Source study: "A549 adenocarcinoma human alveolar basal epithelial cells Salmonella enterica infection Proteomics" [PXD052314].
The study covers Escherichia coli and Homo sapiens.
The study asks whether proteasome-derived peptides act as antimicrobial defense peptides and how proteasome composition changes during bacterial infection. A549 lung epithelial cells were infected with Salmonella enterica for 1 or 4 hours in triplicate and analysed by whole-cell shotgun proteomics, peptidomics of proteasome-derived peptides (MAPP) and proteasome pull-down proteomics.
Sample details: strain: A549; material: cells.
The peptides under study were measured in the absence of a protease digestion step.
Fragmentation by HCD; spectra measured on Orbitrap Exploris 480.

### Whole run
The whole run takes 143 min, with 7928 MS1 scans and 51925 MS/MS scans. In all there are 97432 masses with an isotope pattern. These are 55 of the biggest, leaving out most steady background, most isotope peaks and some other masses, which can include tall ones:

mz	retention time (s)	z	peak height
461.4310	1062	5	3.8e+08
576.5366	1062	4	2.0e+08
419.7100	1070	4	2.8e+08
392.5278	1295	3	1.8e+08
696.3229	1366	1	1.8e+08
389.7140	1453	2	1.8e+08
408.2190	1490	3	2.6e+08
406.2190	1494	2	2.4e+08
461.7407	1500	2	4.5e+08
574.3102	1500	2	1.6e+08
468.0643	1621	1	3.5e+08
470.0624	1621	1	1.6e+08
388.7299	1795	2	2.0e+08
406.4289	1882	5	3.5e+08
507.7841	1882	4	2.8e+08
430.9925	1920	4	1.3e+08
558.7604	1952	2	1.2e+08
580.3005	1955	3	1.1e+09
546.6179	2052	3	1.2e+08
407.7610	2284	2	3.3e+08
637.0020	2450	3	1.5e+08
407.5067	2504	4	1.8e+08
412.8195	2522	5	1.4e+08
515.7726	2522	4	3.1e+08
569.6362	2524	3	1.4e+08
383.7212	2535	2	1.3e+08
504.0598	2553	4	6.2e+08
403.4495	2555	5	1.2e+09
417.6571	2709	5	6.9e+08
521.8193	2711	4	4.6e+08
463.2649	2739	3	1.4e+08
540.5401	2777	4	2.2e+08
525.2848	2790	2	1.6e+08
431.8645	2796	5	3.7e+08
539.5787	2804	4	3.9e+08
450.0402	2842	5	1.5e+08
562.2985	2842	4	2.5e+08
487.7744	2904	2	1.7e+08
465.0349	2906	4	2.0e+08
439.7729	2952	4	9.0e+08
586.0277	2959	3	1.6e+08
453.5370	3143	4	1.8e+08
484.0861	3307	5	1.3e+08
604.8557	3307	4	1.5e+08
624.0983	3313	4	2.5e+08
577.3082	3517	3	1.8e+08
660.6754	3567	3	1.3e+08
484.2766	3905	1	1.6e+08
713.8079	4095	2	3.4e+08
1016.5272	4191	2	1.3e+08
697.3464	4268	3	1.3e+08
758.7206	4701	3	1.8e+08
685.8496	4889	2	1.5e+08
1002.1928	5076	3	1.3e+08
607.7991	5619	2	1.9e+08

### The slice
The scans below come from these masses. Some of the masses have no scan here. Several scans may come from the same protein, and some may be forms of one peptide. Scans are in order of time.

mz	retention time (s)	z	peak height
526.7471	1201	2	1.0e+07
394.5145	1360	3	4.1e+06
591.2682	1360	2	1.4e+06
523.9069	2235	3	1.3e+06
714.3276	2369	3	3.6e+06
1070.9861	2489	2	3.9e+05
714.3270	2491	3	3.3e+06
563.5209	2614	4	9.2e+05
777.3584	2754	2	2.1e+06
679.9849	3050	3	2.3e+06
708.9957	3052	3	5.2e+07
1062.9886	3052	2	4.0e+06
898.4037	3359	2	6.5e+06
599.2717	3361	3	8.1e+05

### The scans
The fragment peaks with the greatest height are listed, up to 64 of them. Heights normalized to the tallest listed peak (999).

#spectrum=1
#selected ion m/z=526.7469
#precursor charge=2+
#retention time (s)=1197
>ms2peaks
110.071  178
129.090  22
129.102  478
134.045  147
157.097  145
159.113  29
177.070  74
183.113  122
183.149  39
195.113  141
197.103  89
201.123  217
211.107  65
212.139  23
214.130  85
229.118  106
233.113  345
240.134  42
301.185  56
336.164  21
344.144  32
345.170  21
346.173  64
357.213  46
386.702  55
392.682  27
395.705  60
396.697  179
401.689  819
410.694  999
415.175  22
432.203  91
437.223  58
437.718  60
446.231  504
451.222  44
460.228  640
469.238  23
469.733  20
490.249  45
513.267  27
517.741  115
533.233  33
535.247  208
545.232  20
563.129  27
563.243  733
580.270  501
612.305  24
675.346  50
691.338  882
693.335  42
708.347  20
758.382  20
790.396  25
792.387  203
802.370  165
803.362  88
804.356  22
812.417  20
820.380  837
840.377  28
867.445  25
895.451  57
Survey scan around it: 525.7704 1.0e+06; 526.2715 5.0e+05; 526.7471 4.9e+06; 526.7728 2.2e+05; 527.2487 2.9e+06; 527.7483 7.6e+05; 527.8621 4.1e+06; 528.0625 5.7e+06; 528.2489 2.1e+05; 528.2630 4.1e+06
Annotation: y1 at 134.045, b2-NH3 at 197.103, internal EV-CO at 201.123, internal EV-H2O at 211.107, b2 at 214.130, internal EV at 229.118, y2 at 233.113, y3-H2O at 344.144, b3 at 345.170, b6++ at 346.173, internal KEV at 357.213, b7-H2O++ at 401.689, b7++ at 410.694, b4-NH3 at 415.175, b4 at 432.203, b8-H2O++ at 451.222, b8++ at 460.228, y4 at 490.249, precursor-H2O++ at 517.741, a5 at 535.247, b5-H2O at 545.232, b5 at 563.243, b6 at 691.338, a7 at 792.387, b7-H2O at 802.370, b7 at 820.380
Best candidate: GRMSMKEVD (confidence 0.99)
From: Tubulin beta chain (TUBB, P07437) (or a close relative)

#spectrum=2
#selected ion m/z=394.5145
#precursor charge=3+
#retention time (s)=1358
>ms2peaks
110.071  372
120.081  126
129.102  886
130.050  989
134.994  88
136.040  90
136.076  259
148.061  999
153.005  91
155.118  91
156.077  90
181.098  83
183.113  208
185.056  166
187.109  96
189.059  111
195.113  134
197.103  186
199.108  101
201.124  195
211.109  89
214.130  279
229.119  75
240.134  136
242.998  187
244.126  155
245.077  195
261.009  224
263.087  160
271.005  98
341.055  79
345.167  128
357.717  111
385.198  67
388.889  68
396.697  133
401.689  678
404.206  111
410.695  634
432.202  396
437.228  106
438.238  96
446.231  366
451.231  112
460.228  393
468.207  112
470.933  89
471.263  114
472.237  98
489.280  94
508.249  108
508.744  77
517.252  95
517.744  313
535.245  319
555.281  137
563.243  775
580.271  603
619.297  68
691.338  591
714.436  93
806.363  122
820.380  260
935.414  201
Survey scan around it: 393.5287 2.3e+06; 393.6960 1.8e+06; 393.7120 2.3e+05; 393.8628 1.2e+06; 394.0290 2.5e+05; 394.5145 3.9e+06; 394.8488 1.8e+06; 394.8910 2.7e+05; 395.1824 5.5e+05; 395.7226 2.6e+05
Compared with scan 1, the neutral mass is about 129.04 Da heavier. Recurring here: scan 1's b2, b3, b4, b5, b6, b7, b7++ and b8++. Moved by the same mass: scan 1's y1 to 263.087 (y2 here), y4 to 619.297 (y5 here).
Annotation: y1-H2O at 130.050, y1 at 148.061, b2-NH3 at 197.103, internal EV-CO at 201.124, internal EV-H2O at 211.109, b2 at 214.130, internal EV at 229.119, y2-H2O at 245.077, y2 at 263.087, b3 at 345.167, b7-H2O++ at 401.689, a4 at 404.206, b7++ at 410.695, b4 at 432.202, b8++ at 460.228, internal KEVD at 472.237, b9++ at 517.744, a5 at 535.245, b5 at 563.243, y5 at 619.297, b6 at 691.338, b7 at 820.380
Best candidate: GRMSMKEVDE (confidence 0.99)
From: Tubulin beta chain (TUBB, P07437) (or a close relative)

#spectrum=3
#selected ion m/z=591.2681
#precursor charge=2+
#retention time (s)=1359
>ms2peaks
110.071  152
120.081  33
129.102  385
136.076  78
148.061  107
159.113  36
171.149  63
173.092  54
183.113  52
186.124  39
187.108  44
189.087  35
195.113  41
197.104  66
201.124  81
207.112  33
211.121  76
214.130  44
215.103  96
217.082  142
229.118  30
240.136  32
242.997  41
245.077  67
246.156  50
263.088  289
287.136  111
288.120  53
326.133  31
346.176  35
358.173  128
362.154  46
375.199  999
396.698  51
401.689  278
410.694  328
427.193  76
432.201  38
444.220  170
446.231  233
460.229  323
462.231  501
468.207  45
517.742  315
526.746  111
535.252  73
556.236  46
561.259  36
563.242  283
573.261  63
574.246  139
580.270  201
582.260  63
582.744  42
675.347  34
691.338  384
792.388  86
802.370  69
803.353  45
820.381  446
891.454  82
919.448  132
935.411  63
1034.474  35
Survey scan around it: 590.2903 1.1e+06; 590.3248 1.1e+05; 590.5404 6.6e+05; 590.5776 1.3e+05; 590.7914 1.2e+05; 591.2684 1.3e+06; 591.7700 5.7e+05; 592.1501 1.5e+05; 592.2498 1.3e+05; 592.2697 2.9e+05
The same neutral mass as scan 2, in a different charge state and at about the same time. Shared peaks include that scan's b5, b6, b7, b7++, b8++, b9++, y1 and y2.
Annotation: y1 at 148.061, internal VD-CO at 187.108, b2-NH3 at 197.104, internal EV-CO at 201.124, b2 at 214.130, internal VD at 215.103, internal EV at 229.118, y2-H2O at 245.077, y2 at 263.088, b6++ at 346.176, y3 at 362.154, b7-H2O++ at 401.689, b7++ at 410.694, b4 at 432.201, b8++ at 460.229, b9++ at 517.742, a5 at 535.252, b5 at 563.242, precursor-H2O++ at 582.260, b6 at 691.338, a7 at 792.388, b7-H2O at 802.370, b7-NH3 at 803.353, b7 at 820.381, a8 at 891.454, b8 at 919.448, b9 at 1034.474
Best candidate: GRMSMKEVDE (confidence 0.99)
From: Tubulin beta chain (TUBB, P07437) (or a close relative)

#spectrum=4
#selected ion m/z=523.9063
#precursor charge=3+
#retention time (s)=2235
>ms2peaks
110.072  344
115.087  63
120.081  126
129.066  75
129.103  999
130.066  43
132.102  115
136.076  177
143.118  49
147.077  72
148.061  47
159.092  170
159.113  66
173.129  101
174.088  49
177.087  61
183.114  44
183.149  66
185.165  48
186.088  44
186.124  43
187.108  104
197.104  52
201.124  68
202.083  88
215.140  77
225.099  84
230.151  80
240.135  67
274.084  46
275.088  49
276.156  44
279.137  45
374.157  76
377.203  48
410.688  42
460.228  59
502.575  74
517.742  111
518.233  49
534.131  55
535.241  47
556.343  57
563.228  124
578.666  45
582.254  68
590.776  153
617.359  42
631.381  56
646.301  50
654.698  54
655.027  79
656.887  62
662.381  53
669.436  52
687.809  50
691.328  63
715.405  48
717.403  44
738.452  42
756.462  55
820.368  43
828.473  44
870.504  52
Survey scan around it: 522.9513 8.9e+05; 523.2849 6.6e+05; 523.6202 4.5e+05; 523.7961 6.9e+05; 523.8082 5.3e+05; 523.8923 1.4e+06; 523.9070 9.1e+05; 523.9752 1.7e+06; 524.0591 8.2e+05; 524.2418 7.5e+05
Against scan 2, the neutral mass is about 388.18 Da heavier. Shared peaks include that scan's b6, b7, b7++, b8++ and b9++.
Annotation: y1 at 132.102, b2-NH3 at 197.104, y2-CH4SO at 215.140, y2 at 279.137, b7++ at 410.688, b8++ at 460.228, precursor-CH4SO+++ at 502.575, b9++ at 517.742, precursor-NH3+++ at 518.233, b10++ at 582.254, b11++ at 646.301, b6 at 691.328, b7 at 820.368
Best candidate: GRMSMKEVDEQM(+15.99)L (confidence 0.90)
From: Tubulin beta chain (TUBB, P07437) (or a close relative)

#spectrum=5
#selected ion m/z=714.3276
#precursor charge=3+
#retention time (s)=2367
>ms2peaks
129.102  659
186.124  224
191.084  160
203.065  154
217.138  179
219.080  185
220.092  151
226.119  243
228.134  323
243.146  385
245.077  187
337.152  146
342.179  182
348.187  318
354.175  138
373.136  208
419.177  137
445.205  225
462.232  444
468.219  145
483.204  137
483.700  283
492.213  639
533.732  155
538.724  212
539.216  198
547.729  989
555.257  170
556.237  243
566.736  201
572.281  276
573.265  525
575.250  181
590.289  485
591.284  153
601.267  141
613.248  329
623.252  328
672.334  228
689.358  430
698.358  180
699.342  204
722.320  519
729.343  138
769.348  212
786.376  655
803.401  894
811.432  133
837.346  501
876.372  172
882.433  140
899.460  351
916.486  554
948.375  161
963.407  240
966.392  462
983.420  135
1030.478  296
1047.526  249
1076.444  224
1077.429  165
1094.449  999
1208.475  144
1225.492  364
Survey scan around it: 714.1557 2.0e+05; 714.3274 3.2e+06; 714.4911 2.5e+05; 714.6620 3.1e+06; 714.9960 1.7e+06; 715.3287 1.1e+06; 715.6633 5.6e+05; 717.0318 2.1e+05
Annotation: a2 at 191.084, y2-NH3 at 203.065, b2 at 219.080, y2 at 220.092, internal LN at 228.134, internal NK at 243.146, internal DE at 245.077, internal NVQ at 342.179, y3 at 348.187, internal DEQ at 373.136, b7++ at 419.177, y4-NH3 at 445.205, y4 at 462.232, b8++ at 483.700, internal SM(+15.99)KE at 492.213, b9-H2O++ at 538.724, b9-NH3++ at 539.216, b9++ at 547.729, y5-H2O at 572.281, y5-NH3 at 573.265, y5 at 590.289, b10++ at 613.248, b5 at 623.252, y6-NH3 at 672.334, y6 at 689.358, b6 at 722.320, y7-NH3 at 786.376, y7 at 803.401, b7 at 837.346, y8-NH3 at 899.460, y8 at 916.486, b8-H2O at 948.375, b8 at 966.392, y9 at 1047.526, b9-H2O at 1076.444, b9-NH3 at 1077.429, b9 at 1094.449, b10-NH3 at 1208.475, b10 at 1225.492
Best candidate: MSM(+15.99)KEVDEQMLNVQNKNS (confidence 0.95); alternatively M(+15.99)SMKEVDEQMLNVQNKNS (confidence 0.05)
From: Tubulin beta chain (TUBB, P07437) (or a close relative)

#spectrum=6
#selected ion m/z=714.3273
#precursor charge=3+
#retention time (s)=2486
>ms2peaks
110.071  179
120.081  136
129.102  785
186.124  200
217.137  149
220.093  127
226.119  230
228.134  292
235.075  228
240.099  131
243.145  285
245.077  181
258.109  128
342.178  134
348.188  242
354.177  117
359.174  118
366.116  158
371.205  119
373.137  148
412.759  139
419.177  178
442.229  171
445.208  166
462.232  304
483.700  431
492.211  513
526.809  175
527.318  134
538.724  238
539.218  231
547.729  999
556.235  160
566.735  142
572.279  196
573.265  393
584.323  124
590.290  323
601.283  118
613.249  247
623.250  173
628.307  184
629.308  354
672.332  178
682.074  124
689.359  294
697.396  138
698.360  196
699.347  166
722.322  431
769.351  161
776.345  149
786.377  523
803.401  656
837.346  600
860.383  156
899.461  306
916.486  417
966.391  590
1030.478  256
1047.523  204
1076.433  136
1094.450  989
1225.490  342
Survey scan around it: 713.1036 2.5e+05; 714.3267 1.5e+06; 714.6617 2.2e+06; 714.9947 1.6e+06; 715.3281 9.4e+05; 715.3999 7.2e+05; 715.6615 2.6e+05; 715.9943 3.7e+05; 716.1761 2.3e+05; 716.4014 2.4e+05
Same precursor as scan 5, but 2 min later. A modification may sit on another residue here, which would move the fragments between the two sites. Recurring here: scan 5's y2, y3, y4, y5, y6, y7, y8 and y9.
Annotation: y2 at 220.093, internal LN at 228.134, b2 at 235.075, internal EQ-H2O at 240.099, internal NK at 243.145, internal DE at 245.077, internal EQ at 258.109, internal NVQ at 342.178, y3 at 348.188, internal MLN at 359.174, b3 at 366.116, internal QNK at 371.205, internal DEQ at 373.137, b7++ at 419.177, y4-NH3 at 445.208, y4 at 462.232, b8++ at 483.700, b9-H2O++ at 538.724, b9-NH3++ at 539.218, b9++ at 547.729, y5-H2O at 572.279, y5-NH3 at 573.265, y5 at 590.290, b10++ at 613.249, b5 at 623.250, y6-NH3 at 672.332, y6 at 689.359, b6 at 722.322, b13++ at 776.345, y7-NH3 at 786.377, y7 at 803.401, b7 at 837.346, y8-NH3 at 899.461, y8 at 916.486, b8 at 966.391, y9 at 1047.523, b9-H2O at 1076.433, b9 at 1094.450, b10 at 1225.490
Best candidate: M(+15.99)SMKEVDEQMLNVQNKNS (confidence 0.85); alternatively MSM(+15.99)KEVDEQMLNVQNKNS (confidence 0.15)
From: Tubulin beta chain (TUBB, P07437) (or a close relative)

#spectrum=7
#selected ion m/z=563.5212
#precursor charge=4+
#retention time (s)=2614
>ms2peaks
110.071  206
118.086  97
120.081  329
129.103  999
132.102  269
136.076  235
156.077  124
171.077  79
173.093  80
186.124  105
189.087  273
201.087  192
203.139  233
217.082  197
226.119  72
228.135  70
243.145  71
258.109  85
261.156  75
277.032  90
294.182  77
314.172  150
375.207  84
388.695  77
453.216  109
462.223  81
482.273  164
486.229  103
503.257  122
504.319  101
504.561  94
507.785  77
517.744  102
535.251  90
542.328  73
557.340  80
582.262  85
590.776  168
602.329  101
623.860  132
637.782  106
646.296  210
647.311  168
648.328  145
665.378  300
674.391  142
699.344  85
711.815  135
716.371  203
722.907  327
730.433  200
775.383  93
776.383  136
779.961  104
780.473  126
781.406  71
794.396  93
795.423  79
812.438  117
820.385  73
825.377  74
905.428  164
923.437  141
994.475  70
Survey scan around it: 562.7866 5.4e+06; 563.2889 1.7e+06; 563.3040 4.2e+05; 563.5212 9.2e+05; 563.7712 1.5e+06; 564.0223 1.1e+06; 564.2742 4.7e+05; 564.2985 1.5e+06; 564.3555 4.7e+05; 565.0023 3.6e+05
Compared with scan 4, this peptide measures about 681.36 Da heavier. Shared peaks include that scan's b7, b9++, b10++ and b11++.
Annotation: y2-H2O at 243.145, y2 at 261.156, y4-NH3 at 486.229, y4 at 503.257, b9++ at 517.744, b10++ at 582.262, y5 at 602.329, b11-NH3++ at 637.782, b11++ at 646.296, y6-NH3 at 699.344, b12++ at 711.815, y6 at 716.371, y7-NH3 at 812.438, b7 at 820.385, b14++ at 825.377
Best candidate: GRMSMKEVDEQMLNVQNKN (confidence 0.99)
From: Tubulin beta chain (TUBB, P07437) (or a close relative)

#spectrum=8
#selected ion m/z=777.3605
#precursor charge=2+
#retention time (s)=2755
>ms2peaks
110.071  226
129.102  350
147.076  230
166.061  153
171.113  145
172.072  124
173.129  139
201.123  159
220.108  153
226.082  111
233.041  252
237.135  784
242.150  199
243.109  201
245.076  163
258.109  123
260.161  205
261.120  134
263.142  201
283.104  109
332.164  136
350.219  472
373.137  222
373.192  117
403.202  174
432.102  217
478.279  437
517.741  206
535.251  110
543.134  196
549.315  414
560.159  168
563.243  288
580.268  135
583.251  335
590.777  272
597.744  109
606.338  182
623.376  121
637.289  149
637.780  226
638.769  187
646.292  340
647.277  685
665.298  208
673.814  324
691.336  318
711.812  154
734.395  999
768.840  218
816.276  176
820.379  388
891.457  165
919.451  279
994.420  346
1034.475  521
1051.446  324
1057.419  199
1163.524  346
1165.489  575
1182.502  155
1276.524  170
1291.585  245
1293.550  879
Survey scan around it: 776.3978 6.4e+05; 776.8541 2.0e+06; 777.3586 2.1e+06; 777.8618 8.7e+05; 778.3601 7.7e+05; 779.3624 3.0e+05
Against scan 4, this peptide measures about 15.99 Da lighter. The peaks in common include scan 4's b6, b7, b9++ and b11++. Moved by the same mass: that scan's y2 to 263.142.
Annotation: y2 at 263.142, internal DEQ at 373.137, y3-H2O at 373.192, b9++ at 517.741, a5 at 535.251, b5 at 563.243, b11-H2O++ at 637.289, b11-NH3++ at 637.780, b11++ at 646.292, b6 at 691.336, b12++ at 711.812, precursor-NH3++ at 768.840, b7 at 820.379, a8 at 891.457, b8 at 919.451, b9 at 1034.475, b10 at 1163.524, b11 at 1291.585
Best candidate: GRMSMKEVDEQML (confidence 0.99)
From: Tubulin beta chain (TUBB, P07437) (or a close relative)

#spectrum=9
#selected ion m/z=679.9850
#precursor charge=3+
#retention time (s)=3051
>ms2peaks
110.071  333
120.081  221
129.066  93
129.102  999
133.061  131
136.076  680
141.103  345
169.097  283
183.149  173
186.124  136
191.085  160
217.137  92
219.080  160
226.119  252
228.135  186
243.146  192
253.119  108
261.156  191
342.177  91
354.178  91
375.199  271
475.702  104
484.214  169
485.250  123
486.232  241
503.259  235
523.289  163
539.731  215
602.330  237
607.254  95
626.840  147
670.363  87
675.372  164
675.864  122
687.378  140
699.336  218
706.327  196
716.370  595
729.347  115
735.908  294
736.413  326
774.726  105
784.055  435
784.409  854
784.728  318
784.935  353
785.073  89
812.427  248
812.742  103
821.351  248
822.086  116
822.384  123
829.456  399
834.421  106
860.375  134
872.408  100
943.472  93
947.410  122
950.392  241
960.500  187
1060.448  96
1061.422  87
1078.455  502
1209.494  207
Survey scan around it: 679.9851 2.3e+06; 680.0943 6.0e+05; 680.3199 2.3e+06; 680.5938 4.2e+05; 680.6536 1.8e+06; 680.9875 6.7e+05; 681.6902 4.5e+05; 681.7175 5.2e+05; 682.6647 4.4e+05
Against scan 7, the neutral mass is about 213.12 Da lighter. Recurring here: scan 7's y2, y4, y5 and y6. Moved by the same mass, divided by the ion's charge: that scan's b7 to 607.254 (b5 here), b10++ to 475.702 (b8++ here), b11++ to 539.731 (b9++ here).
Annotation: y1 at 133.061, a2 at 191.085, b2 at 219.080, y2-H2O at 243.146, y2 at 261.156, internal NVQ at 342.177, y3 at 375.199, b8++ at 475.702, y4-H2O at 485.250, y4-NH3 at 486.232, y4 at 503.259, b9++ at 539.731, y5 at 602.330, b5 at 607.254, y6-NH3 at 699.336, b6 at 706.327, y6 at 716.370, y7-NH3 at 812.427, b7 at 821.351, y7 at 829.456, y8-NH3 at 943.472, b8 at 950.392, y8 at 960.500, b9-H2O at 1060.448, b9-NH3 at 1061.422, b9 at 1078.455, b10 at 1209.494
Best candidate: MSMKEVDEQMLNVQNKN (confidence 0.99)
From: Tubulin beta chain (TUBB, P07437) (or a close relative)

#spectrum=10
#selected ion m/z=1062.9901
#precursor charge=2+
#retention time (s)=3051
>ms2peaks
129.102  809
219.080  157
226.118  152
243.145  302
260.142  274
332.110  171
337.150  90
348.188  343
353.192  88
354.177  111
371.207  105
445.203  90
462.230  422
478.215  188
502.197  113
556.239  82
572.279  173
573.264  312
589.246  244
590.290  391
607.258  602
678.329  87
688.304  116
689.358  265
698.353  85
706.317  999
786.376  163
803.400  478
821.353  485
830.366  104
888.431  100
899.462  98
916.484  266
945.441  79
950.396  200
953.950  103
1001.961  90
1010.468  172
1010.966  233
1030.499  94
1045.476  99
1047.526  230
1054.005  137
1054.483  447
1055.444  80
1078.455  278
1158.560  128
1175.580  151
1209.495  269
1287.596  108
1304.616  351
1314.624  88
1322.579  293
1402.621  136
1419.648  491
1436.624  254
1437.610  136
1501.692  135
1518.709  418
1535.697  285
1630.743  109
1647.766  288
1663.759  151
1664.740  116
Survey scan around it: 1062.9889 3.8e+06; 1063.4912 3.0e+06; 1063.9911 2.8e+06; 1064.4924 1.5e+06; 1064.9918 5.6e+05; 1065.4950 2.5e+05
Against scan 6, this peptide measures about 15.99 Da lighter. The peaks in common include scan 6's y3, y4, y5, y6, y7, y8 and y9. Shifted by that mass: that scan's b2 to 219.080, b5 to 607.258, b7 to 821.353, b8 to 950.396, b9 to 1078.455.
Annotation: b2 at 219.080, internal NK at 243.145, internal MK at 260.142, b3-H2O at 332.110, y3 at 348.188, y4-NH3 at 445.203, y4 at 462.230, b4 at 478.215, y5-H2O at 572.279, y5-NH3 at 573.264, b5-H2O at 589.246, y5 at 590.290, b5 at 607.258, y6 at 689.358, y7-NH3 at 786.376, y7 at 803.400, b7 at 821.353, y15++ at 888.431, y8-NH3 at 899.462, y8 at 916.484, y16-NH3++ at 945.441, b8 at 950.396, y16++ at 953.950, b17-NH3++ at 1001.961, b17++ at 1010.468, b17++ iso1 at 1010.966, y9-NH3 at 1030.499, y9 at 1047.526, precursor-NH3++ at 1054.483, b9 at 1078.455, y10-NH3 at 1158.560, y10 at 1175.580, b10 at 1209.495, y11-NH3 at 1287.596, y11 at 1304.616, b11 at 1322.579, y12-NH3 at 1402.621, y12 at 1419.648, b12 at 1436.624, y13-NH3 at 1501.692, y13 at 1518.709, b13 at 1535.697, y14-NH3 at 1630.743, y14 at 1647.766, b14 at 1663.759
Best candidate: MSMKEVDEQMLNVQNKNS (confidence 0.99)
From: Tubulin beta chain (TUBB, P07437) (or a close relative)

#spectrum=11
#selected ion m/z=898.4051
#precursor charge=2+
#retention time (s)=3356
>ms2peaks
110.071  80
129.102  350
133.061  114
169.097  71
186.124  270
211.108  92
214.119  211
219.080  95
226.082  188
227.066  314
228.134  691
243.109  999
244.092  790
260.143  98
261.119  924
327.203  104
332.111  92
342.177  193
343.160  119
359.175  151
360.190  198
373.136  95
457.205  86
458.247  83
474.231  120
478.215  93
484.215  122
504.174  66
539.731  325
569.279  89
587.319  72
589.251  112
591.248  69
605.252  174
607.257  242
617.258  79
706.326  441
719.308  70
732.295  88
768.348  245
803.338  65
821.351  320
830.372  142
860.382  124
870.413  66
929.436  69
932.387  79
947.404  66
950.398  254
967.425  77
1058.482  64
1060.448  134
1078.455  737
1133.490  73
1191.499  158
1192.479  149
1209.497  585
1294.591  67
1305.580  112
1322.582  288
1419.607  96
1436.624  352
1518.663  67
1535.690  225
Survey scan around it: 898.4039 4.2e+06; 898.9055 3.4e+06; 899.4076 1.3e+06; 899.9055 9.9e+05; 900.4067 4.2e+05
Against scan 9, the neutral mass is about 242.14 Da lighter. Shared peaks include that scan's b5, b6, b7, b8, b9, b9++, b10 and y1. Moved by the same mass: scan 9's y4 to 261.119 (y2 here), y5 to 360.190 (y3 here), y6 to 474.231 (y4 here), y7 to 587.319 (y5 here).
Annotation: y1 at 133.061, internal NV-CO at 186.124, internal NV at 214.119, b2 at 219.080, internal LN at 228.134, y2-H2O at 243.109, y2-NH3 at 244.092, internal MK at 260.143, y2 at 261.119, internal LNV at 327.203, b3-H2O at 332.111, y3-H2O at 342.177, y3-NH3 at 343.160, internal MLN at 359.175, y3 at 360.190, internal DEQ at 373.136, y4-NH3 at 457.205, y4 at 474.231, b4 at 478.215, internal DEQM at 504.174, b9++ at 539.731, y5 at 587.319, b5-H2O at 589.251, b10++ at 605.252, b5 at 607.257, b6 at 706.326, b13++ at 768.348, b7-H2O at 803.338, b7 at 821.351, b8-H2O at 932.387, b8 at 950.398, b9-H2O at 1060.448, b9 at 1078.455, b10-NH3 at 1192.479, b10 at 1209.497, a11 at 1294.591, b11 at 1322.582, b12-NH3 at 1419.607, b12 at 1436.624, b13-NH3 at 1518.663, b13 at 1535.690
Best candidate: MSMKEVDEQMLNVQN (confidence 0.99)
From: Tubulin beta chain (TUBB, P07437) (or a close relative)

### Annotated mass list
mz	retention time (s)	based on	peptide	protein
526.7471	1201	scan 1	GRMSMKEVD	TUBB (or a close relative)
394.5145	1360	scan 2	GRMSMKEVDE	TUBB (or a close relative)
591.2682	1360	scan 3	GRMSMKEVDE	TUBB (or a close relative)
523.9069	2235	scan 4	GRMSMKEVDEQM(+15.99)L	TUBB (or a close relative)
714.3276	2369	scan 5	MSM(+15.99)KEVDEQMLNVQNKNS (site uncertain)	TUBB (or a close relative)
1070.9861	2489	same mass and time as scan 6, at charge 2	M(+15.99)SMKEVDEQMLNVQNKNS (site uncertain)	TUBB (or a close relative)
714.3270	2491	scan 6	M(+15.99)SMKEVDEQMLNVQNKNS (site uncertain)	TUBB (or a close relative)
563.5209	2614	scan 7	GRMSMKEVDEQMLNVQNKN	TUBB (or a close relative)
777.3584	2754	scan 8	GRMSMKEVDEQML	TUBB (or a close relative)
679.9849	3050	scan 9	MSMKEVDEQMLNVQNKN	TUBB (or a close relative)
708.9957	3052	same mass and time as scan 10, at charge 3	MSMKEVDEQMLNVQNKNS	TUBB (or a close relative)
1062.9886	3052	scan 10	MSMKEVDEQMLNVQNKNS	TUBB (or a close relative)
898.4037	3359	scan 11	MSMKEVDEQMLNVQN	TUBB (or a close relative)
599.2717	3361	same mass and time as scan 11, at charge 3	MSMKEVDEQMLNVQN	TUBB (or a close relative)

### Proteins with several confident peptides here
- Scans 1, 2, 3, 4, 5, 6, 7, 8, 9, 10 and 11: 7 peptides of Tubulin beta chain (TUBB, P07437). These scans cover residues 319-338 of its 444 residues. Each could also come from a close relative.